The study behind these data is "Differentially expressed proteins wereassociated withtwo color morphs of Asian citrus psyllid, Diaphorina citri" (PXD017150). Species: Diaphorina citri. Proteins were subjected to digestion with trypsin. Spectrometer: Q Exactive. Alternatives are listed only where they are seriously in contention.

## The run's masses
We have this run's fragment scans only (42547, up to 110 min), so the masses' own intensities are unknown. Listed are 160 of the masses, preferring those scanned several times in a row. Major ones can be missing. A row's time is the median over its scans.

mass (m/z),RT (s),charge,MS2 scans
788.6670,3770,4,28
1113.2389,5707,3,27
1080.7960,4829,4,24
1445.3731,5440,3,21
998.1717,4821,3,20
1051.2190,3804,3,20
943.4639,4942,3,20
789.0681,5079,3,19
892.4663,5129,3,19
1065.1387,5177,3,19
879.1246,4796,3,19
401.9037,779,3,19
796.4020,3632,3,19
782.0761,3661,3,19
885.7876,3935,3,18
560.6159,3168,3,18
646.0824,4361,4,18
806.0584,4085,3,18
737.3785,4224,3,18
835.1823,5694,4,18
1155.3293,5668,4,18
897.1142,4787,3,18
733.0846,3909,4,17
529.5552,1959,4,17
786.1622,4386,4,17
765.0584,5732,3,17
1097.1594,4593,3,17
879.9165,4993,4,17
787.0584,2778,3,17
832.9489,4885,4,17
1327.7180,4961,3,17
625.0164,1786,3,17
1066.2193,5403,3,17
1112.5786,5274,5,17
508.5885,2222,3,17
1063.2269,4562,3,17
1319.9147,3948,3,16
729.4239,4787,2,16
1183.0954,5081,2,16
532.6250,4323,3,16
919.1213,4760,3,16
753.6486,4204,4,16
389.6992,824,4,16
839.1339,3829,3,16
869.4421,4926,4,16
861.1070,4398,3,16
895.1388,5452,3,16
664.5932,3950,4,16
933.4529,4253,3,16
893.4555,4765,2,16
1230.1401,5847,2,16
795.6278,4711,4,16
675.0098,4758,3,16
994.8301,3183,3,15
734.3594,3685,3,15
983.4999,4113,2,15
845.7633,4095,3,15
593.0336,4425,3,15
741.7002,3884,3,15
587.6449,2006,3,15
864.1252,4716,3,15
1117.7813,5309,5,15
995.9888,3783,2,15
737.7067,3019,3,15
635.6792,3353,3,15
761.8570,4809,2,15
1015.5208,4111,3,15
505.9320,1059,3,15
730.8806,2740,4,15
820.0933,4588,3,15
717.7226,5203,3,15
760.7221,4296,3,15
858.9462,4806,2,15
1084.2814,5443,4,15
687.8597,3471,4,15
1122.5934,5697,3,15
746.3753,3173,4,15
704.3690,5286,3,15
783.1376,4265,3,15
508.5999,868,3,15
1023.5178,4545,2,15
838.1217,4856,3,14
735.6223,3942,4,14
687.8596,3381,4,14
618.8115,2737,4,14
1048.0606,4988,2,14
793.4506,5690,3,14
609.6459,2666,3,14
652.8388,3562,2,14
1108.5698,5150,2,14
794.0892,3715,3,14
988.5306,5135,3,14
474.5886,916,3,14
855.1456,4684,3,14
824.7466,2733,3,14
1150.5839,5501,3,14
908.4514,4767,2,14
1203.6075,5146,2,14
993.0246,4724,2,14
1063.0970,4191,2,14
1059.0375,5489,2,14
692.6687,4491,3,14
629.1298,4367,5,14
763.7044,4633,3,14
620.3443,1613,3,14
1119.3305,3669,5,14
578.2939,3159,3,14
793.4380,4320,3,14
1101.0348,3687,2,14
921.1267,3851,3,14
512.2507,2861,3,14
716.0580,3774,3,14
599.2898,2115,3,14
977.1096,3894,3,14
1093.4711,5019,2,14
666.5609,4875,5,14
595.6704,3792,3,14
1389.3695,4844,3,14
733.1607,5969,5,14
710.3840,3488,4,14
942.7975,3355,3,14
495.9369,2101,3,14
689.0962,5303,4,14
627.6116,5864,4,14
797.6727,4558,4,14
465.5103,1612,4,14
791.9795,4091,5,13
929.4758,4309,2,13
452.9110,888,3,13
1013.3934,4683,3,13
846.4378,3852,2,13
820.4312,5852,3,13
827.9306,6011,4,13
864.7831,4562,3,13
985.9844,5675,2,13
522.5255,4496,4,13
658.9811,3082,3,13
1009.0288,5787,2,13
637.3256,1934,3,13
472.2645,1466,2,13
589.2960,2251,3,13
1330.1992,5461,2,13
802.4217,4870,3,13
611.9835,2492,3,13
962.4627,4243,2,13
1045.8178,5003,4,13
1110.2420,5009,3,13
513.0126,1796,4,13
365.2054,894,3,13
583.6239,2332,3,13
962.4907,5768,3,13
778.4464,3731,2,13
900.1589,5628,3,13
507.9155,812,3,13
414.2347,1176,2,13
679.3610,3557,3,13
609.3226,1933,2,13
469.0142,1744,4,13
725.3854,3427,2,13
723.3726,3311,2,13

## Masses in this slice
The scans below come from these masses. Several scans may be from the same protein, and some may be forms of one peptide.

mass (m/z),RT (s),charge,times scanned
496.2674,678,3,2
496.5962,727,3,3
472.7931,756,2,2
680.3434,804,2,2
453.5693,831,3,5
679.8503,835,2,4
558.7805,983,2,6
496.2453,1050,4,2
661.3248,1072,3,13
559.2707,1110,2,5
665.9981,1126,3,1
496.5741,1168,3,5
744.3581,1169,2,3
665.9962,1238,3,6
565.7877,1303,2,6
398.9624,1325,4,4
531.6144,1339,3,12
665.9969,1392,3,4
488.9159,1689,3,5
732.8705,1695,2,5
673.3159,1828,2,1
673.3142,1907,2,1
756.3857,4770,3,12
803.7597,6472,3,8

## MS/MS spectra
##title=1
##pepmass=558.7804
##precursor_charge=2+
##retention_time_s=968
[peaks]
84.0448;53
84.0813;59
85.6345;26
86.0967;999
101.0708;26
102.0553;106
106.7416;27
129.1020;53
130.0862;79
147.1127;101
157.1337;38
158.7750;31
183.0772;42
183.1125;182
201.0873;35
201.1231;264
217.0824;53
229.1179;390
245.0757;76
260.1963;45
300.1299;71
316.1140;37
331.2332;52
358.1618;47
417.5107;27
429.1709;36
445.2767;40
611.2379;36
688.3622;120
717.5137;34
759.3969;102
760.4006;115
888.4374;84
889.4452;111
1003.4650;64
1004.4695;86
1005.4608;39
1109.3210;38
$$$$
Fragment matches: 147.1127 y1 +K | 260.1963 y2 +L | 331.2332 y3 +A | 445.2767 y4 +N | 688.3622 y6 +EN | 759.3969 y7 +A | 888.4374 y8 +E | 1003.4650 y9 +D | 229.1179 b2 +LD | 358.1618 b3 +E | 129.1020 y1-H2O | 130.0862 y1-NH3 | 201.1231 a2 | 183.0772 int EA-H2O | 201.0873 int EA | 217.0824 int DE-CO | 245.0757 int DE | 300.1299 int NNA | 316.1140 int DEA | 429.1709 int AENN | 84.0448 immonium E-H2O | 84.0813 immonium K-NH3 | 86.0967 immonium L/I | 102.0553 immonium E
Putative peptide: LDEAENNALK (near certain, 99%)

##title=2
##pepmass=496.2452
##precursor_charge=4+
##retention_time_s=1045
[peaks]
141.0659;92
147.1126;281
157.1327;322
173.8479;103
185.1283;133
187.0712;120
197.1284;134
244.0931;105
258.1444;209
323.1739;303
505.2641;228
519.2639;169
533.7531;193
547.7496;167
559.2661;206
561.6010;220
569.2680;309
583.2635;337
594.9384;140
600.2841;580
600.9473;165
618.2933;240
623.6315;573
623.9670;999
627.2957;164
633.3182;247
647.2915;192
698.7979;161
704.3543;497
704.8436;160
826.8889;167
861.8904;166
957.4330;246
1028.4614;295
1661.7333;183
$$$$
Fragment matches: 147.1126 y1 +K | 505.2641 y4 +TQE | 633.3182 y5 +Q | 704.3543 y6 +A | 561.6010 y14 3+ | 623.6315 y16 3+ +AD | 185.1283 b2 +LA | 258.1444 y2-H2O | 533.7531 y9-H2O 2+ | 157.1327 a2 | 623.9670 y16 3+ isotope
Putative peptide: LADELRAEQDHAQTQEK (very likely, 90%)

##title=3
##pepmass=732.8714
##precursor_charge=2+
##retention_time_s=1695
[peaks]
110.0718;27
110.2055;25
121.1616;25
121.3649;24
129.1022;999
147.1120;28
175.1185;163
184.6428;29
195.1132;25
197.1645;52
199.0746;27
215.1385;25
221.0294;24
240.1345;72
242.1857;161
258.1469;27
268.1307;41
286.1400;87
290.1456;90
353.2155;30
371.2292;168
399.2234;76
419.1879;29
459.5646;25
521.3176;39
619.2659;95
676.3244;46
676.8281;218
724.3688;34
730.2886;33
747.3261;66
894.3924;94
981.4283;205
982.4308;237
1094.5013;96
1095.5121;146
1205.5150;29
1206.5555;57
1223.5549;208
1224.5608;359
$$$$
Fragment matches: 175.1185 y1 +R | 290.1456 y2 +D | 419.1879 y3 +E | 619.2659 y5 +AE | 747.3261 y6 +Q | 894.3924 y7 +F | 981.4283 y8 +S | 1094.5013 y9 +L | 1223.5549 y10 +E | 676.3244 y11 2+ +K | 242.1857 b2 +IK | 371.2292 b3 +E | 353.2155 b3-H2O | 982.4308 y8 isotope
Putative peptide: IKELSFQAEEDR (near certain, 99%)

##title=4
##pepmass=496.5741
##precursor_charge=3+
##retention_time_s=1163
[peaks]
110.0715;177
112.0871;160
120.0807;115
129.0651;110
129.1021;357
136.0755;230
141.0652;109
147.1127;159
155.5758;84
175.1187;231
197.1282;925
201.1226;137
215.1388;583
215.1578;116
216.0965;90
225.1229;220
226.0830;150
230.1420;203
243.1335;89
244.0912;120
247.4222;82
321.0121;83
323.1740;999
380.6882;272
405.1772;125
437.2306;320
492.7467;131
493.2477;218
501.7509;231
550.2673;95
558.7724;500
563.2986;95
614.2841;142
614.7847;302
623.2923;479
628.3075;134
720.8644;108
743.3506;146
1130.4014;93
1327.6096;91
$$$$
Fragment matches: 175.1187 y1 +R | 230.1420 y3 2+ +QR | 323.1740 y5 2+ +GE | 380.6882 y6 2+ +D | 437.2306 y7 2+ +L | 501.7509 y8 2+ +E | 558.7724 y9 2+ +N | 623.2923 y10 2+ +E | 243.1335 b2 +EL | 492.7467 y8-H2O 2+ | 614.2841 y10-H2O 2+ | 614.7847 y10-NH3 2+ | 225.1229 b2-H2O | 215.1388 a2 | 216.0965 int EN-CO | 226.0830 int EN-H2O | 244.0912 int EN | 112.0871 immonium R-NH3
Putative peptide: ELENELDGEQRR (near certain, 99%)

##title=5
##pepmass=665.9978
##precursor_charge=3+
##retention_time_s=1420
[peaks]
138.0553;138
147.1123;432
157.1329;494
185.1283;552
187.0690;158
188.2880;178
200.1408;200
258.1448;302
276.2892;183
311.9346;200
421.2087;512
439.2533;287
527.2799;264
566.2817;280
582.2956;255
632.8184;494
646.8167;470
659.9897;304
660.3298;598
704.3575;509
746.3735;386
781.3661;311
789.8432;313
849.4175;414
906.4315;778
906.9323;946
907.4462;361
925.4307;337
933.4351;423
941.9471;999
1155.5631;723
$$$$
Fragment matches: -
Putative peptide: unknown

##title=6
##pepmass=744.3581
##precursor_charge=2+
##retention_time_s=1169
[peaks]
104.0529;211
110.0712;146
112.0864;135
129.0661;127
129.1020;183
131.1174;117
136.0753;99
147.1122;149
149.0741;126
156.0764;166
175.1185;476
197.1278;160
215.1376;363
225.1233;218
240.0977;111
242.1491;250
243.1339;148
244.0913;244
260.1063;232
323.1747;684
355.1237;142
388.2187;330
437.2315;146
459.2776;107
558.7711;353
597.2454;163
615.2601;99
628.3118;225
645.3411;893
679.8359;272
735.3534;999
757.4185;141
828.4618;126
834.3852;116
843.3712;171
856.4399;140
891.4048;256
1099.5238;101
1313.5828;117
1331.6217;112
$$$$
Same neutral mass as scan 4, in a different charge state and at about the same time. Shared peaks include scan 4's b2, y1, y7 2+ and y9 2+.
Fragment matches: 175.1185 y1 +R | 459.2776 y3 +QR | 645.3411 y5 +GE | 437.2315 y7 2+ +LD | 558.7711 y9 2+ +NE | 679.8359 y11 2+ +LE | 243.1339 b2 +EL | 615.2601 b5 +ENE | 843.3712 b7 +LD | 1313.5828 b11 | 628.3118 y5-NH3 | 225.1233 b2-H2O | 597.2454 b5-H2O | 215.1376 a2 | 735.3534 precursor-H2O 2+ | 244.0913 int EN | 112.0864 immonium R-NH3
Putative peptide: ELENELDGEQRR (near certain, 99%)

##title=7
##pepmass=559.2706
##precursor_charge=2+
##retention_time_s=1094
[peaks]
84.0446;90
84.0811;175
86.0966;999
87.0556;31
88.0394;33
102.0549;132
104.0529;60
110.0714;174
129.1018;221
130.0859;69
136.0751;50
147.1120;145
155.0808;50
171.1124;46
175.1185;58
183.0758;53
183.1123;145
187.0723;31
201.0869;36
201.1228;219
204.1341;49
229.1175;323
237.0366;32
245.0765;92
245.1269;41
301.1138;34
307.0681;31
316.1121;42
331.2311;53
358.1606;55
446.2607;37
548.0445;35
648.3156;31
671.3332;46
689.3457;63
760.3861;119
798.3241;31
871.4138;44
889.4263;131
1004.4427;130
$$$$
Relative to scan 1, the neutral mass is about 0.98 Da heavier. Shared peaks include scan 1's b2, b3, y1 and y3. Moved by the same mass: scan 1's y4 to 446.2607, y6 to 689.3457, y7 to 760.3861, y8 to 889.4263, y9 to 1004.4427.
Fragment matches: 147.1120 y1 +K | 331.2311 y3 +AL | 446.2607 y4 +N(deam) | 689.3457 y6 +EN | 760.3861 y7 +A | 889.4263 y8 +E | 1004.4427 y9 +D | 229.1175 b2 +LD | 358.1606 b3 +E | 129.1018 y1-H2O | 130.0859 y1-NH3 | 671.3332 y6-H2O | 871.4138 y8-H2O | 201.1228 a2 | 183.0758 int EA-H2O | 187.0723 int N(deam)A | 201.0869 int EA | 245.0765 int DE | 301.1138 int NN(deam)A | 316.1121 int DEA | 84.0446 immonium E-H2O | 84.0811 immonium K-NH3 | 86.0966 immonium L/I | 87.0556 immonium N | 88.0394 immonium D | 102.0549 immonium E
Putative peptide: LDEAENN(deam)ALK (very likely, 95%)

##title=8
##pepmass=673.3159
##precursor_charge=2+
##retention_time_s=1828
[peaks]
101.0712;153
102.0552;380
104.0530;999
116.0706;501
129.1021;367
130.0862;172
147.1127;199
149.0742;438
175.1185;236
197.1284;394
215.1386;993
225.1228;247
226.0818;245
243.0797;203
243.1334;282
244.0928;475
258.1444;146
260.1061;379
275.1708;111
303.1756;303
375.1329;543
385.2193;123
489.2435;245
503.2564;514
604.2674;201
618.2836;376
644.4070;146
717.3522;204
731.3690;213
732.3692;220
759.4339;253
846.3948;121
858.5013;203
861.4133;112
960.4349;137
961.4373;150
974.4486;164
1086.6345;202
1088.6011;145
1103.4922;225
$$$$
Fragment matches: 175.1185 y1 +R | 303.1756 y2 +Q | 489.2435 y4 +GE | 604.2674 y5 +D | 717.3522 y6 +L | 846.3948 y7 +E | 960.4349 y8 +N | 1103.4922 y9 +E(me) | 243.1334 b2 +EL | 225.1228 b2-H2O | 102.0552 a1 | 215.1386 a2 | 101.0712 immonium Q | 961.4373 y8 isotope
Putative peptide: ELE(me)NELDGEQR (likely, 70%); alternatively ELENELDGE(me)QR (long shot, 15%); alternatively another sequence or form (long shot, 15%)

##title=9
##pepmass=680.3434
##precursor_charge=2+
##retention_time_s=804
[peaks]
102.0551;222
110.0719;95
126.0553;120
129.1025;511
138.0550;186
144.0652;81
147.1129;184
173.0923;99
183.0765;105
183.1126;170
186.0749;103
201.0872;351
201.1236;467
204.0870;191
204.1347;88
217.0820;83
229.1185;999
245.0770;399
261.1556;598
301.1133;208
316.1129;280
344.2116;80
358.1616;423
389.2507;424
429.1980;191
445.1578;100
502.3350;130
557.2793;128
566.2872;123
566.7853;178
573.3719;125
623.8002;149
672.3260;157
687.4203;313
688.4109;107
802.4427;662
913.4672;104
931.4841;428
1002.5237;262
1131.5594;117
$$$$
Compared with scan 7, this peptide measures about 242.15 Da heavier. Shared peaks include that scan's b2, b3 and y1. Shifted by that mass: scan 7's y3 to 573.3719 (y6 here), y6 to 931.4841 (y9 here), y7 to 1002.5237 (y10 here), y8 to 1131.5594 (y11 here).
Fragment matches: 147.1129 y1 +K | 204.1347 y2 +G | 261.1556 y3 +G | 389.2507 y4 +K | 502.3350 y5 +L | 573.3719 y6 +A | 687.4203 y7 +N | 344.2116 y7 2+ | 802.4427 y8 +N(deam) | 931.4841 y9 +E | 1002.5237 y10 +A | 1131.5594 y11 +E | 566.2872 y11 2+ | 623.8002 y12 2+ +D | 229.1185 b2 +LD | 358.1616 b3 +E | 429.1980 b4 +A | 129.1025 y1-H2O | 913.4672 y9-H2O | 557.2793 y11-H2O 2+ | 201.1236 a2 | 173.0923 int EA-CO | 183.0765 int EA-H2O | 201.0872 int EA | 217.0820 int DE-CO | 245.0770 int DE | 301.1133 int N(deam)NA | 316.1129 int DEA | 445.1578 int DEAE | 102.0551 immonium E
Putative peptide: LDEAEN(deam)NALKGGK (very likely, 90%); alternatively LDEAENN(deam)ALKGGK (long shot, 10%)

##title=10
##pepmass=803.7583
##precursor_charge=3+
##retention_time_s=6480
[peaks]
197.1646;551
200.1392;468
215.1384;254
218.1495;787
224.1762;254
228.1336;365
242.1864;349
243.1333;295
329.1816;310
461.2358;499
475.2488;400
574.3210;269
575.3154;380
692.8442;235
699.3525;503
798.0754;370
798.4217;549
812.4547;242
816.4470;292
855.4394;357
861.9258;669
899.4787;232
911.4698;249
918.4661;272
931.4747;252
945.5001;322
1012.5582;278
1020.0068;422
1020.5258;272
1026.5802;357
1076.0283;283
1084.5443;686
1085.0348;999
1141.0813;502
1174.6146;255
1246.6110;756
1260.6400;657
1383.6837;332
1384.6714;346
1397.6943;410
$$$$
Fragment matches: -
Putative peptide: no confident match

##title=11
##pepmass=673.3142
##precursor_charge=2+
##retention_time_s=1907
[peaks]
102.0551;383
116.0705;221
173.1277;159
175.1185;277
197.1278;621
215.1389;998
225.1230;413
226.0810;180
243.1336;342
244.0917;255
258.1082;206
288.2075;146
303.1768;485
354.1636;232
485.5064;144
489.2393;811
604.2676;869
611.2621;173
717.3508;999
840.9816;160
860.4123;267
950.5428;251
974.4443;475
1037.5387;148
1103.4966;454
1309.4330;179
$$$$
Fragment matches: 175.1185 y1 +R | 303.1768 y2 +Q | 489.2393 y4 +GE | 604.2676 y5 +D | 717.3508 y6 +L | 860.4123 y7 +E(me) | 974.4443 y8 +N | 1103.4966 y9 +E | 243.1336 b2 +EL | 225.1230 b2-H2O | 354.1636 b3-H2O | 611.2621 b5-H2O | 102.0551 a1 | 215.1389 a2 | 226.0810 int EN-H2O | 244.0917 int EN | 258.1082 int NE(me)
Putative peptide: ELENE(me)LDGEQR (very likely, 90%)

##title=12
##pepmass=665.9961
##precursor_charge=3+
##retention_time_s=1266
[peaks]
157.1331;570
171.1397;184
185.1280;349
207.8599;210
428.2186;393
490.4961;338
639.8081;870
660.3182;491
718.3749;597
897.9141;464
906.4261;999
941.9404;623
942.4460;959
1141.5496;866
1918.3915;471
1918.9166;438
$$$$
Fragment matches: 718.3749 y6 | 428.2186 y7 2+ +H | 906.4261 y15 2+ | 941.9404 y16 2+ +A | 185.1280 b2 +LA | 1141.5496 b10 | 639.8081 b11 2+ +H | 897.9141 y15-NH3 2+ | 157.1331 a2 | 660.3182 precursor-NH3 3+ | 942.4460 y16 2+ isotope
Putative peptide: LADELRAEQDHAQTQE(me)K (long shot, 35%); alternatively another sequence or form (likely, 65%)

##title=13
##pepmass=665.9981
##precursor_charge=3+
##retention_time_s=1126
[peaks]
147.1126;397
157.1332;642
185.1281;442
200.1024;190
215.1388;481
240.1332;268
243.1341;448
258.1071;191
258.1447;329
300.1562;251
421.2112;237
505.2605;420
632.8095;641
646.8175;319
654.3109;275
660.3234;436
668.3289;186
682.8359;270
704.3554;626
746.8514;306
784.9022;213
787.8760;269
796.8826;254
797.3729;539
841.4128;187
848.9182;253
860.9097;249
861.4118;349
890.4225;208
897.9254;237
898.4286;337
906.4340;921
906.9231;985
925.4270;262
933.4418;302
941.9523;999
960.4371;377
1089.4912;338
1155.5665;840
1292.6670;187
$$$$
Fragment matches: 147.1126 y1 +K | 505.2605 y4 +TQE | 704.3554 y6 +AQ | 841.4128 y7 +H | 421.2112 y7 2+ | 848.9182 y14 2+ | 906.4340 y15 2+ +D | 941.9523 y16 2+ +A | 185.1281 b2 +LA | 300.1562 b3 +D | 1155.5665 b10 | 646.8175 b11 2+ +H | 796.8826 b14 2+ +AQT | 860.9097 b15 2+ +Q | 925.4270 b16 2+ +E | 258.1447 y2-H2O | 897.9254 y15-NH3 2+ | 933.4418 y16-NH3 2+ | 787.8760 b14-H2O 2+ | 157.1332 a2 | 660.3234 precursor-NH3 3+ | 200.1024 int AQ | 215.1388 int EL-CO | 243.1341 int EL | 258.1071 int QE | 861.4118 b15 2+ isotope | 898.4286 y15-NH3 2+ isotope
Putative peptide: LADELRAE(me)QDHAQTQEK (long shot, 35%); alternatively LADE(me)LRAEQDHAQTQEK (long shot, 35%); alternatively LADELR(me)AEQDHAQTQEK (long shot, 10%); alternatively LADELRAEQD(me)HAQTQEK (long shot, 10%)

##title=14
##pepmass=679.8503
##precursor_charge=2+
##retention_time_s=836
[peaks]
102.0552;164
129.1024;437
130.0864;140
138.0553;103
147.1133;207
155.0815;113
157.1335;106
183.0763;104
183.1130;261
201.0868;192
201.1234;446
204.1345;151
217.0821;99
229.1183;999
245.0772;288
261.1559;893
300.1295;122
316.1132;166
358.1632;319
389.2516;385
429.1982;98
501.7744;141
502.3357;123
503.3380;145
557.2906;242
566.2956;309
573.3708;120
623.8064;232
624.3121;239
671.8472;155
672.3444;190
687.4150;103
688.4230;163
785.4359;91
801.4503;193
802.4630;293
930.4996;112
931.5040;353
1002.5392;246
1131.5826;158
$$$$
Compared with scan 9, the neutral mass is about 0.99 Da lighter. The peaks in common include that scan's b4, y1, y2, y3, y4, y5, y6 and y7. Shifted by that mass: that scan's y8 to 801.4503, y9 to 930.4996.
Fragment matches: 147.1133 y1 +K | 204.1345 y2 +G | 261.1559 y3 +G | 389.2516 y4 +K | 502.3357 y5 +L | 573.3708 y6 +A | 687.4150 y7 +N | 801.4503 y8 +N | 930.4996 y9 +E | 229.1183 b2 +LD | 358.1632 b3 +E | 429.1982 b4 +A | 129.1024 y1-H2O | 130.0864 y1-NH3 | 201.1234 a2 | 183.0763 int EA-H2O | 201.0868 int EA | 217.0821 int DE-CO | 245.0772 int DE | 300.1295 int NNA | 316.1132 int DEA | 102.0552 immonium E
Putative peptide: LDEAENNALKGGK (near certain, 99%)

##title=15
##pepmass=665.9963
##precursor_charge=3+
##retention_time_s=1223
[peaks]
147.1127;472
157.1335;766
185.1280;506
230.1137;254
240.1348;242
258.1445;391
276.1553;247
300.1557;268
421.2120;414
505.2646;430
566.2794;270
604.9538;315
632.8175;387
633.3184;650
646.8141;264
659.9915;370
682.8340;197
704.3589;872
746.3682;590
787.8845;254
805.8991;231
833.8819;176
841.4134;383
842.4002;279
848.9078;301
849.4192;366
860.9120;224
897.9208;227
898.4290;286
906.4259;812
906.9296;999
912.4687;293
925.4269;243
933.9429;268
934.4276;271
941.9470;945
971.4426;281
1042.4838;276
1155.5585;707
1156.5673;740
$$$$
Fragment matches: 147.1127 y1 +K | 276.1553 y2 +E | 505.2646 y4 +TQ | 633.3184 y5 +Q | 704.3589 y6 +A | 841.4134 y7 +H | 421.2120 y7 2+ | 848.9078 y14 2+ | 566.2794 y14 3+ | 906.4259 y15 2+ +D | 941.9470 y16 2+ +A | 185.1280 b2 +LA | 300.1557 b3 +D | 912.4687 b8 | 1155.5585 b10 +QD | 646.8141 b11 2+ +H | 746.3682 b13 2+ +AQ | 860.9120 b15 2+ +TQ | 925.4269 b16 2+ +E | 258.1445 y2-H2O | 897.9208 y15-NH3 2+ | 787.8845 b14-H2O 2+ | 157.1335 a2 | 659.9915 precursor-H2O 3+ | 230.1137 int QT | 898.4290 y15-NH3 2+ isotope | 906.9296 y15 2+ isotope | 1156.5673 b10 isotope
Putative peptide: LADELRAE(me)QDHAQTQEK (long shot, 35%); alternatively LADE(me)LRAEQDHAQTQEK (long shot, 35%); alternatively LADELR(me)AEQDHAQTQEK (long shot, 15%); alternatively another sequence or form (long shot, 15%)

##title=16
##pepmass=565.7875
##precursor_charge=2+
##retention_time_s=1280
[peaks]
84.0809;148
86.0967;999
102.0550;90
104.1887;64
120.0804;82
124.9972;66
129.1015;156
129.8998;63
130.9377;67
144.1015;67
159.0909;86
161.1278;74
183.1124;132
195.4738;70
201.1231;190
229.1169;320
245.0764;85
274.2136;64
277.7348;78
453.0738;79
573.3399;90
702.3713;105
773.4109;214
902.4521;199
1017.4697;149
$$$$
Fragment matches: -
Putative peptide: unknown

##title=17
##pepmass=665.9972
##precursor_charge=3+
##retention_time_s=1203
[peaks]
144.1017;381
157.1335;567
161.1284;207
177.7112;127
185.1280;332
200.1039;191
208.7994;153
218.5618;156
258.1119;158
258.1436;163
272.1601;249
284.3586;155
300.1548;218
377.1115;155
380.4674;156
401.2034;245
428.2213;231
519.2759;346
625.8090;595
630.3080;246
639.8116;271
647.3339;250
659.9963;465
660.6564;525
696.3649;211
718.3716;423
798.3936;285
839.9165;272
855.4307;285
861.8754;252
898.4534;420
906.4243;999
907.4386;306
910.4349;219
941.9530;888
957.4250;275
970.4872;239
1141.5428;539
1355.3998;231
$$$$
Compared with scan 2, this peptide measures about 14.02 Da heavier. Shared peaks include that scan's b2. Shifted by that mass: scan 2's y4 to 519.2759, y5 to 647.3339, y6 to 718.3716.
Fragment matches: 519.2759 y4 | 647.3339 y5 +Q | 718.3716 y6 +A | 855.4307 y7 +H | 428.2213 y7 2+ | 906.4243 y15 2+ | 941.9530 y16 2+ +A | 185.1280 b2 +LA | 300.1548 b3 +D | 898.4534 b8 | 1141.5428 b10 +QD | 639.8116 b11 2+ +H | 401.2034 y3-NH3 | 630.3080 y5-NH3 | 839.9165 y14-H2O 2+ | 157.1335 a2 | 272.1601 a3 | 659.9963 precursor-H2O 3+ | 200.1039 int AQ
Putative peptide: LADELRAEQDHAQTQE(me)K (toss-up, 60%); alternatively LADELRAEQDHAQTQEK(me) (long shot, 30%)

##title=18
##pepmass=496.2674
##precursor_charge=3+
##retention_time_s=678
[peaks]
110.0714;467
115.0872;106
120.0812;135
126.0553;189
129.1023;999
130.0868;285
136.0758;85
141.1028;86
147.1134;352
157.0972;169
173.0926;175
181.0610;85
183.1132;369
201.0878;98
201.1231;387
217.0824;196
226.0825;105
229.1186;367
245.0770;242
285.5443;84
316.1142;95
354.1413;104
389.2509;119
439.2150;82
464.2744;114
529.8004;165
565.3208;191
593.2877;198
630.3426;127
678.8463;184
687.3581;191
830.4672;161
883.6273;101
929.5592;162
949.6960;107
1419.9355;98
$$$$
Relative to scan 14, the neutral mass is about 128.09 Da heavier. The peaks in common include scan 14's b2 and y1. Moved by the same mass: that scan's y3 to 389.2509 (y4 here), y8 to 929.5592 (y9 here).
Fragment matches: 147.1134 y1 +K | 389.2509 y4 +GGK | 929.5592 y9 | 529.8004 y10 2+ +E | 565.3208 y11 2+ +A | 687.3581 y13 2+ +DE | 229.1186 b2 +LD | 129.1023 y1-H2O | 130.0868 y1-NH3 | 678.8463 y13-NH3 2+ | 201.1231 a2 | 316.1142 int DEA
Putative peptide: LDEAENNALKGGKK (near certain, 99%)

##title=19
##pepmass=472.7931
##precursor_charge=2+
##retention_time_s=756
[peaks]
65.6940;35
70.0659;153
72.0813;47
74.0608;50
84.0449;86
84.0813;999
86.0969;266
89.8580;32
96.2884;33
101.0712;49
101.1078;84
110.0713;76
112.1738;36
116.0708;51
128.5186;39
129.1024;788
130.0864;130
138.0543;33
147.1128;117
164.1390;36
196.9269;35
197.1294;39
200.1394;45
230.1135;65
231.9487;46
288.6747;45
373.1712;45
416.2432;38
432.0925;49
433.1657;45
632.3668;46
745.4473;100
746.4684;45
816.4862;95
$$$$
Fragment matches: 147.1128 y1 +K | 632.3668 y5 | 745.4473 y6 +L | 816.4862 y7 +A | 200.1394 b2 +KA | 129.1024 y1-H2O | 130.0864 y1-NH3 | 101.1078 a1 | 373.1712 int E(me)TQ | 74.0608 immonium T | 84.0449 immonium Q-NH3 | 84.0813 immonium K-NH3 | 86.0969 immonium L/I | 101.0712 immonium Q
Putative peptide: KALE(me)TQIK (very likely, 85%); alternatively another sequence or form (long shot, 15%)

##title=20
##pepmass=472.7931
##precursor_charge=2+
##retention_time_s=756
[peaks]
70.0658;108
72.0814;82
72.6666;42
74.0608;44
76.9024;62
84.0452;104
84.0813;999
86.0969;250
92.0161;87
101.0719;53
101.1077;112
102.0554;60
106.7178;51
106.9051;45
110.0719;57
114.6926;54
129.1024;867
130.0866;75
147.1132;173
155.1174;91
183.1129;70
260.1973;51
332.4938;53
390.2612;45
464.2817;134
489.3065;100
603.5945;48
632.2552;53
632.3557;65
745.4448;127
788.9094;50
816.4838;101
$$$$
Same precursor as scan 19 and at about the same time. Shared peaks include scan 19's y1, y5, y6 and y7.
Fragment matches: 147.1132 y1 +K | 260.1973 y2 +I | 489.3065 y4 +TQ | 632.3557 y5 +E(me) | 745.4448 y6 +L | 816.4838 y7 +A | 129.1024 y1-H2O | 130.0866 y1-NH3 | 183.1129 b2-NH3 | 101.1077 a1 | 464.2817 precursor-NH3 2+ | 74.0608 immonium T | 84.0452 immonium Q-NH3 | 84.0813 immonium K-NH3 | 86.0969 immonium L/I | 101.0719 immonium Q
Putative peptide: KALE(me)TQIK (very likely, 90%)

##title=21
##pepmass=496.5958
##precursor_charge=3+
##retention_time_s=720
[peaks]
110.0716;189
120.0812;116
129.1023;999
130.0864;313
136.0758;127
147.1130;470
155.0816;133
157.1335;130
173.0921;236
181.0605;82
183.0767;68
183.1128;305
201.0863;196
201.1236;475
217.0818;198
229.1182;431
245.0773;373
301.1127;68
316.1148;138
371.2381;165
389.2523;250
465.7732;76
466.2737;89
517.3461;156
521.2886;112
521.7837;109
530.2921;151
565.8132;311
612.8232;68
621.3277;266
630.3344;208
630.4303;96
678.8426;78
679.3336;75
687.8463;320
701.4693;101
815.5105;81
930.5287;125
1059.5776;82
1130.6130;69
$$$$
Relative to scan 18, this peptide measures about 0.99 Da heavier. Shared peaks include scan 18's b2, y1 and y4. Shifted by that mass, divided by the ion's charge: that scan's y9 to 930.5287, y10 2+ to 530.2921, y11 2+ to 565.8132, y13 2+ to 687.8463.
Fragment matches: 147.1130 y1 +K | 389.2523 y4 +GGK | 517.3461 y5 +K | 630.4303 y6 +L | 701.4693 y7 +A | 815.5105 y8 +N | 930.5287 y9 +N(deam) | 465.7732 y9 2+ | 1059.5776 y10 +E | 530.2921 y10 2+ | 1130.6130 y11 +A | 565.8132 y11 2+ | 630.3344 y12 2+ +E | 687.8463 y13 2+ +D | 229.1182 b2 +LD | 129.1023 y1-H2O | 130.0864 y1-NH3 | 371.2381 y4-H2O | 521.2886 y10-H2O 2+ | 521.7837 y10-NH3 2+ | 621.3277 y12-H2O 2+ | 678.8426 y13-H2O 2+ | 679.3336 y13-NH3 2+ | 201.1236 a2 | 173.0921 int EA-CO | 183.0767 int EA-H2O | 201.0863 int EA | 217.0818 int DE-CO | 245.0773 int DE | 301.1127 int N(deam)NA | 316.1148 int DEA | 466.2737 y9 2+ isotope
Putative peptide: LDEAEN(deam)NALKGGKK (very likely, 95%); alternatively LDEAENN(deam)ALKGGKK (long shot, 5%)

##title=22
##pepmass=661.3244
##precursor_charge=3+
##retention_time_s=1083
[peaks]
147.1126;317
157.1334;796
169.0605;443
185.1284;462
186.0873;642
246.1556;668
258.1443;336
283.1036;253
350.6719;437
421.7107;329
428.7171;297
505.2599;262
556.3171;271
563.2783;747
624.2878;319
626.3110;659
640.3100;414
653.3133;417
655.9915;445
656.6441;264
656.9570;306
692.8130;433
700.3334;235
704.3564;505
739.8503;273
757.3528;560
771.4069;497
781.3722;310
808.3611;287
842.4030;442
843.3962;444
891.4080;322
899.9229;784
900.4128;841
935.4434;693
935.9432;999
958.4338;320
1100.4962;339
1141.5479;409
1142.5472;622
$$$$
The same neutral mass as scan 2, at another charge. Shared peaks include scan 2's b2, y1, y4 and y6.
Fragment matches: 147.1126 y1 +K | 505.2599 y4 +TQE | 704.3564 y6 +AQ | 185.1284 b2 +LA | 1141.5479 b10 | 258.1443 y2-H2O | 781.3722 b14-NH3 2+ | 157.1334 a2
Putative peptide: LADELRAEQDHAQTQEK (very likely, 90%)
Probable co-eluting peptide: GQNATEHFEDVGHSTEAR, charge 3, m/z 662.30; its peaks: 186.0873 b2 | 246.1556 y2 | 563.2783 y5 | 700.3334 y6 | 757.3528 y7 | 1100.4962 y10

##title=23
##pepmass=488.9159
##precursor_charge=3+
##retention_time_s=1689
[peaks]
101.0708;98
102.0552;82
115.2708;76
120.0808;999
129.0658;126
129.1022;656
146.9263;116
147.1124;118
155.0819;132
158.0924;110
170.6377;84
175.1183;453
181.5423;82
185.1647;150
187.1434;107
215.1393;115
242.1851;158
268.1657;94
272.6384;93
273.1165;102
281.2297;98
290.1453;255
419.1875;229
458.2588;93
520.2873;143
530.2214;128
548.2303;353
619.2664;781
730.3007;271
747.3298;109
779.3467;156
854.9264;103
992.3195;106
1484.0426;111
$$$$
The same neutral mass as scan 3, in a different charge state and at about the same time. Recurring here: scan 3's b2, y1, y2, y3, y5 and y6.
Fragment matches: 175.1183 y1 +R | 290.1453 y2 +D | 419.1875 y3 +E | 548.2303 y4 +E | 619.2664 y5 +A | 747.3298 y6 +Q | 242.1851 b2 +IK | 158.0924 y1-NH3 | 273.1165 y2-NH3 | 530.2214 y4-H2O | 730.3007 y6-NH3 | 458.2588 int KELS | 101.0708 immonium Q | 102.0552 immonium E | 120.0808 immonium F
Putative peptide: IKELSFQAEEDR (near certain, 98%)

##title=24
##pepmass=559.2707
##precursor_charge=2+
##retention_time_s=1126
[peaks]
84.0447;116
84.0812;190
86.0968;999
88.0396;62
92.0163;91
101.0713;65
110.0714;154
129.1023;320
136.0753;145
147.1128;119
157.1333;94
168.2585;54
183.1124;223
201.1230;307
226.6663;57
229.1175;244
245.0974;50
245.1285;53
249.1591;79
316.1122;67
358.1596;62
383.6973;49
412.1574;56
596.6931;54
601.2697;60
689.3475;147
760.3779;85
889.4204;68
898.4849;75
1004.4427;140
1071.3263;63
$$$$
Fragment matches: 147.1128 y1 +K | 689.3475 y6 | 760.3779 y7 +A | 889.4204 y8 +E | 1004.4427 y9 +D | 229.1175 b2 +LD | 358.1596 b3 +E | 129.1023 y1-H2O | 201.1230 a2 | 316.1122 int DEA | 84.0447 immonium E-H2O | 84.0812 immonium K-NH3 | 86.0968 immonium L/I | 88.0396 immonium D
Putative peptide: LDEAENN(deam)ALK (toss-up, 50%); alternatively LDEAEN(deam)NALK (toss-up, 45%)

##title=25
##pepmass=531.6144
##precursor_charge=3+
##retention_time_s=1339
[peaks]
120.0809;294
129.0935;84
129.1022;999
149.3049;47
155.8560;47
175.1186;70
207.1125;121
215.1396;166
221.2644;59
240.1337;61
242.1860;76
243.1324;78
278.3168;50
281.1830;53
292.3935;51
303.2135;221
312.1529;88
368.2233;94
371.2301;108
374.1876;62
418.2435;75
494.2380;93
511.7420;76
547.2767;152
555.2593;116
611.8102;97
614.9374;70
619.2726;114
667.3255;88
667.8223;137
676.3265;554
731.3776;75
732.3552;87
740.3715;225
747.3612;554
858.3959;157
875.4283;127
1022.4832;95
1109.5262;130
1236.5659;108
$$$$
Compared with scan 3, the neutral mass is about 128.09 Da heavier. Recurring here: that scan's b2 and b3. Shifted by that mass: that scan's y1 to 303.2135 (y2 here), y2 to 418.2435 (y3 here), y3 to 547.2767 (y4 here), y5 to 747.3612 (y6 here), y6 to 875.4283 (y7 here).
Fragment matches: 303.2135 y2 +RK | 418.2435 y3 +D | 547.2767 y4 +E | 676.3265 y5 +E | 747.3612 y6 +A | 374.1876 y6 2+ | 875.4283 y7 +Q | 1022.4832 y8 +F | 511.7420 y8 2+ | 1109.5262 y9 +S | 555.2593 y9 2+ | 611.8102 y10 2+ +L | 740.3715 y12 2+ +KE | 242.1860 b2 +IK | 371.2301 b3 +E | 129.1022 y1-H2O | 858.3959 y7-NH3 | 667.3255 y11-H2O 2+ | 667.8223 y11-NH3 2+ | 731.3776 y12-H2O 2+ | 215.1396 int EL-CO | 243.1324 int EL | 120.0809 immonium F
Putative peptide: IKELSFQAEEDRK (near certain, 99%)

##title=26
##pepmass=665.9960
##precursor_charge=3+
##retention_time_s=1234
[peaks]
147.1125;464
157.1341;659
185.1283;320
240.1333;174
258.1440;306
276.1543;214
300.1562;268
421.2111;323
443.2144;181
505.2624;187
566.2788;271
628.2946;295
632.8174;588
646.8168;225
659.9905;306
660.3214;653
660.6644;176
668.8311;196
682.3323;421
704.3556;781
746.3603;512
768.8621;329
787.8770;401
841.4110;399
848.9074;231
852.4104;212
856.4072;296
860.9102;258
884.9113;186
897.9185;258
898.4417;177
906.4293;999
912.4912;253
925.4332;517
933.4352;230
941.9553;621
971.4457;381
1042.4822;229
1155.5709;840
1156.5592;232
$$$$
Against scan 2, the neutral mass is about 14.01 Da heavier. Shared peaks include scan 2's b2, y1, y4 and y6. Moved by the same mass, divided by the ion's charge: scan 2's y14 3+ to 566.2788.
Fragment matches: 147.1125 y1 +K | 276.1543 y2 +E | 505.2624 y4 +TQ | 704.3556 y6 +AQ | 841.4110 y7 +H | 421.2111 y7 2+ | 848.9074 y14 2+ | 566.2788 y14 3+ | 906.4293 y15 2+ +D | 941.9553 y16 2+ +A | 185.1283 b2 +LA | 300.1562 b3 +D | 443.2144 b4 +E(me) | 912.4912 b8 | 1155.5709 b10 +QD | 646.8168 b11 2+ +H | 682.3323 b12 2+ +A | 746.3603 b13 2+ +Q | 860.9102 b15 2+ +TQ | 925.4332 b16 2+ +E | 258.1440 y2-H2O | 768.8621 y13-NH3 2+ | 897.9185 y15-NH3 2+ | 933.4352 y16-NH3 2+ | 787.8770 b14-H2O 2+ | 852.4104 b15-NH3 2+ | 157.1341 a2 | 659.9905 precursor-H2O 3+ | 660.3214 precursor-NH3 3+
Putative peptide: LADE(me)LRAEQDHAQTQEK (likely, 70%); alternatively LADELRAE(me)QDHAQTQEK (long shot, 10%); alternatively another sequence or form (long shot, 20%)

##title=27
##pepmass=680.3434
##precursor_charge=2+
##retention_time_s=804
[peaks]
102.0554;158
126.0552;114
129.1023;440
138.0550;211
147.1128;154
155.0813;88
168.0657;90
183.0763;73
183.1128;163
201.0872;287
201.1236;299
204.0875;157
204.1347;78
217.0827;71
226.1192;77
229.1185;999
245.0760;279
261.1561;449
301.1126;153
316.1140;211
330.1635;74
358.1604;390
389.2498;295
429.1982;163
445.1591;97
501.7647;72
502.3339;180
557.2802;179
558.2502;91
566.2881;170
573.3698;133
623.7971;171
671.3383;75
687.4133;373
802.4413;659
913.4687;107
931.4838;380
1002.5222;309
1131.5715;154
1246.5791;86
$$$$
The same precursor as scan 9 and at about the same time. Recurring here: that scan's y6, y7, y8, y9, y10, y11, y11 2+ and y12 2+.
Fragment matches: 147.1128 y1 +K | 204.1347 y2 +G | 261.1561 y3 +G | 389.2498 y4 +K | 502.3339 y5 +L | 573.3698 y6 +A | 687.4133 y7 +N | 802.4413 y8 +N(deam) | 931.4838 y9 +E | 1002.5222 y10 +A | 501.7647 y10 2+ | 1131.5715 y11 +E | 566.2881 y11 2+ | 1246.5791 y12 +D | 623.7971 y12 2+ | 229.1185 b2 +LD | 358.1604 b3 +E | 429.1982 b4 +A | 129.1023 y1-H2O | 913.4687 y9-H2O | 557.2802 y11-H2O 2+ | 201.1236 a2 | 330.1635 a3 | 671.3383 precursor-H2O 2+ | 183.0763 int EA-H2O | 201.0872 int EA | 217.0827 int DE-CO | 245.0760 int DE | 301.1126 int N(deam)NA | 316.1140 int DEA | 445.1591 int DEAE | 102.0554 immonium E
Putative peptide: LDEAEN(deam)NALKGGK (very likely, 95%)

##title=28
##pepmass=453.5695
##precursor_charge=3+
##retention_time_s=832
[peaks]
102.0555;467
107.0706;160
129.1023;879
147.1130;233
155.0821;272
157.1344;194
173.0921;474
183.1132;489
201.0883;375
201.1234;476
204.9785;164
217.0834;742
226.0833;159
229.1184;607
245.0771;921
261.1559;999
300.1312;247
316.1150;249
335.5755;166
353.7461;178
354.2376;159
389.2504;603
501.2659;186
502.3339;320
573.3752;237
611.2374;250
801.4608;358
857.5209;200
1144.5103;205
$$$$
Same neutral mass as scan 14, at another charge and at about the same time. Recurring here: that scan's b2, y1, y3, y4, y5, y6 and y8.
Fragment matches: 147.1130 y1 +K | 261.1559 y3 +GG | 389.2504 y4 +K | 502.3339 y5 +L | 573.3752 y6 +A | 801.4608 y8 +NN | 501.2659 y10 2+ +AE | 229.1184 b2 +LD | 129.1023 y1-H2O | 201.1234 a2 | 300.1312 int NNA | 316.1150 int DEA | 102.0555 immonium E
Putative peptide: LDEAENNALKGGK (near certain, 99%)

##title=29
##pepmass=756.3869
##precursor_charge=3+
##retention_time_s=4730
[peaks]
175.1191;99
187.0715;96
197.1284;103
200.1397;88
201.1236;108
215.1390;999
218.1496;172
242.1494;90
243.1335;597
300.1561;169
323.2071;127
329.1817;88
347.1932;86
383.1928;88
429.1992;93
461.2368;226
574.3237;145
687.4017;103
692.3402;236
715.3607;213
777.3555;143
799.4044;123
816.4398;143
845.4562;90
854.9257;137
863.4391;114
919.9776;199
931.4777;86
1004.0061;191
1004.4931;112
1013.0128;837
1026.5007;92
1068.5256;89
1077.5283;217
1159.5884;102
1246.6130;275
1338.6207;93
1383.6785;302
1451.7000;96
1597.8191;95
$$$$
Fragment matches: 218.1496 y2 +AK | 347.1932 y3 +E | 461.2368 y4 +N | 574.3237 y5 +L | 687.4017 y6 +L | 816.4398 y7 +E | 931.4777 y8 +D | 1159.5884 y10 +DL | 1246.6130 y11 +S | 1383.6785 y12 +H | 692.3402 y12 2+ | 1597.8191 y14 +TL | 799.4044 y14 2+ | 863.4391 y15 2+ +Q | 919.9776 y16 2+ +L | 1013.0128 y18 2+ +GE | 1077.5283 y19 2+ +E | 243.1335 b2 +LE | 300.1561 b3 +G | 429.1992 b4 +E | 1451.7000 b13 | 200.1397 y2-H2O | 201.1236 y2-NH3 | 329.1817 y3-H2O | 854.9257 y15-NH3 2+ | 1004.0061 y18-H2O 2+ | 1068.5256 y19-H2O 2+ | 1004.4931 b9-NH3 | 215.1390 a2 | 187.0715 int EG | 242.1494 int LQ
Putative peptide: LEGELQTLHSDLDELLNEAK (near certain, 99%)

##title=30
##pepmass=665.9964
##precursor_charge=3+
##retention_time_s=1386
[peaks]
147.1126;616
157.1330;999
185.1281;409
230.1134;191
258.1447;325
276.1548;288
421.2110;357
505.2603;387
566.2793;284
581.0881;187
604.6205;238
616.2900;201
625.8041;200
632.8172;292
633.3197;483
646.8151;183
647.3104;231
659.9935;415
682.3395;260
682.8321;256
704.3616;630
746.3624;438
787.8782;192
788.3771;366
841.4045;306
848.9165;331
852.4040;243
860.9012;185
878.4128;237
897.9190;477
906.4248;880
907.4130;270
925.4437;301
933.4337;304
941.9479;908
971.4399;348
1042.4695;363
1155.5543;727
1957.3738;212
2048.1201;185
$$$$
Fragment matches: 147.1126 y1 +K | 276.1548 y2 +E | 505.2603 y4 +TQ | 633.3197 y5 +Q | 704.3616 y6 +A | 421.2110 y7 2+ +H | 848.9165 y14 2+ | 566.2793 y14 3+ | 906.4248 y15 2+ +D | 604.6205 y15 3+ | 941.9479 y16 2+ +A | 185.1281 b2 +LA | 1155.5543 b10 | 646.8151 b11 2+ +H | 682.3395 b12 2+ +A | 746.3624 b13 2+ +Q | 925.4437 b16 2+ +TQE | 258.1447 y2-H2O | 616.2900 y5-NH3 | 897.9190 y15-NH3 2+ | 933.4337 y16-NH3 2+ | 787.8782 b14-H2O 2+ | 788.3771 b14-NH3 2+ | 852.4040 b15-NH3 2+ | 157.1330 a2 | 659.9935 precursor-H2O 3+ | 230.1134 int QT
Putative peptide: LADELRAE(me)QDHAQTQEK (long shot, 35%); alternatively LADE(me)LRAEQDHAQTQEK (long shot, 35%); alternatively LADELR(me)AEQDHAQTQEK (long shot, 10%); alternatively LADELRAEQD(me)HAQTQEK (long shot, 10%)

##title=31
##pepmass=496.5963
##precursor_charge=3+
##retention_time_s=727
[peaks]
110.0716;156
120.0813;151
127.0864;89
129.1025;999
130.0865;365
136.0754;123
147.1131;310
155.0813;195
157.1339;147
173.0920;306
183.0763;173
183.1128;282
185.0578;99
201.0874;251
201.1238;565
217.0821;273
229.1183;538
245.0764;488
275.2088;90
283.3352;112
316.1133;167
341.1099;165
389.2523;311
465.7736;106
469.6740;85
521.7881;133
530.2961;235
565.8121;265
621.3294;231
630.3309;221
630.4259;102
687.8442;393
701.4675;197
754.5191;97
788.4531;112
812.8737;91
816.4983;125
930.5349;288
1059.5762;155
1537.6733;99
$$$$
Same precursor as scan 21 and at about the same time. A modification may sit on another residue here, which would move the fragments between the two sites. The peaks in common include that scan's y7, y9, y9 2+, y10, y10 2+, y11 2+, y12 2+ and y13 2+.
Fragment matches: 147.1131 y1 +K | 275.2088 y2 +K | 389.2523 y4 +GG | 630.4259 y6 +LK | 701.4675 y7 +A | 816.4983 y8 +N(deam) | 930.5349 y9 +N | 465.7736 y9 2+ | 1059.5762 y10 +E | 530.2961 y10 2+ | 565.8121 y11 2+ +A | 630.3309 y12 2+ +E | 687.8442 y13 2+ +D | 229.1183 b2 +LD | 129.1025 y1-H2O | 130.0865 y1-NH3 | 521.7881 y10-NH3 2+ | 621.3294 y12-H2O 2+ | 201.1238 a2 | 173.0920 int EA-CO | 183.0763 int EA-H2O | 201.0874 int EA | 217.0821 int DE-CO | 245.0764 int DE | 316.1133 int DEA
Putative peptide: LDEAENN(deam)ALKGGKK (very likely, 90%); alternatively LDEAEN(deam)NALKGGKK (long shot, 5%)

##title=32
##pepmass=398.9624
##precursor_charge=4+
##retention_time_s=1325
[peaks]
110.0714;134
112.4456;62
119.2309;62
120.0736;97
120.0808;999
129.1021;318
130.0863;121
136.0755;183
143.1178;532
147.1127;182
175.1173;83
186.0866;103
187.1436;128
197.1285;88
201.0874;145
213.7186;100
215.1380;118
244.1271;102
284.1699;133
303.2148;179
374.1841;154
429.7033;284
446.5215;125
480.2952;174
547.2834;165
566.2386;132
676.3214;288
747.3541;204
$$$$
The same neutral mass as scan 25, in a different charge state and at about the same time. Recurring here: scan 25's y2, y4, y5, y6 and y6 2+.
Fragment matches: 147.1127 y1 +K | 303.2148 y2 +R | 547.2834 y4 +ED | 676.3214 y5 +E | 747.3541 y6 +A | 374.1841 y6 2+ | 129.1021 y1-H2O | 130.0863 y1-NH3 | 429.7033 y7-NH3 2+ | 201.0874 int AE | 120.0808 immonium F
Putative peptide: IKELSFQAEEDRK (very likely, 90%)

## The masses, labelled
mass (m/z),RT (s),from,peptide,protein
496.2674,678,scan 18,LDEAENNALKGGKK,"Myosin heavy chain, muscle-like (A0A3Q0IZQ4)"
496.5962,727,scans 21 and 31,LDEAEN(deam)NALKGGKK (site uncertain),"Myosin heavy chain, muscle-like (A0A3Q0IZQ4)"
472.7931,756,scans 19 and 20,KALE(me)TQIK,"Myosin heavy chain, muscle-like (A0A3Q0IZQ4)"
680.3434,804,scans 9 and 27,LDEAEN(deam)NALKGGK,"Myosin heavy chain, muscle-like (A0A3Q0IZQ4)"
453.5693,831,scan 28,LDEAENNALKGGK,"Myosin heavy chain, muscle-like (A0A3Q0IZQ4)"
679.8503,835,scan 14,LDEAENNALKGGK,"Myosin heavy chain, muscle-like (A0A3Q0IZQ4)"
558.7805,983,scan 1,LDEAENNALK,"Myosin heavy chain, muscle-like (A0A3Q0IZQ4)"
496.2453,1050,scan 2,LADELRAEQDHAQTQEK,"Myosin heavy chain, muscle-like (A0A3Q0IZQ4)"
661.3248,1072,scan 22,LADELRAEQDHAQTQEK,"Myosin heavy chain, muscle-like (A0A3Q0IZQ4)"
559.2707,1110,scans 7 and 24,LDEAENN(deam)ALK,"Myosin heavy chain, muscle-like (A0A3Q0IZQ4)"
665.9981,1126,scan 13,LADELRAE(me)QDHAQTQEK (site uncertain),"Myosin heavy chain, muscle-like (A0A3Q0IZQ4)"
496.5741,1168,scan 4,ELENELDGEQRR,"Myosin heavy chain, muscle-like (A0A3Q0IZQ4)"
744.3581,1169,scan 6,ELENELDGEQRR,"Myosin heavy chain, muscle-like (A0A3Q0IZQ4)"
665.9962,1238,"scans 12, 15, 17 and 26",LADE(me)LRAEQDHAQTQEK (site uncertain),"Myosin heavy chain, muscle-like (A0A3Q0IZQ4)"
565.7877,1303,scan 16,unlabelled,-
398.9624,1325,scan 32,IKELSFQAEEDRK,"Myosin heavy chain, muscle-like (A0A3Q0IZQ4)"
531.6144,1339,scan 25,IKELSFQAEEDRK,"Myosin heavy chain, muscle-like (A0A3Q0IZQ4)"
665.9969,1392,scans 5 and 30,LADELRAE(me)QDHAQTQEK (site uncertain),"Myosin heavy chain, muscle-like (A0A3Q0IZQ4)"
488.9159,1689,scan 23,IKELSFQAEEDR,"Myosin heavy chain, muscle-like (A0A3Q0IZQ4)"
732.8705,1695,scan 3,IKELSFQAEEDR,"Myosin heavy chain, muscle-like (A0A3Q0IZQ4)"
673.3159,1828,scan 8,ELE(me)NELDGEQR (site uncertain),"Myosin heavy chain, muscle-like (A0A3Q0IZQ4)"
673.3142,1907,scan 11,ELENE(me)LDGEQR,"Myosin heavy chain, muscle-like (A0A3Q0IZQ4)"
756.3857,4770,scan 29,LEGELQTLHSDLDELLNEAK,"Myosin heavy chain, muscle-like (A0A3Q0IZQ4)"
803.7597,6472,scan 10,unlabelled,-

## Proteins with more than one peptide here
- Scans 1, 2, 3, 4, 6, 7, 8, 9, 11, 13, 14, 15, 17, 18, 19, 20, 21, 22, 23, 24, 25, 26, 27, 28, 29, 30, 31 and 32: 10 peptides of Myosin heavy chain, muscle-like (LOC103512418, A0A3Q0IZQ4). These scans cover residues 997-1016, 1032-1048, 1051-1058, 1064-1077, 1088-1099 and 1114-1126 of its 1228 residues. Scan 12 may belong here too.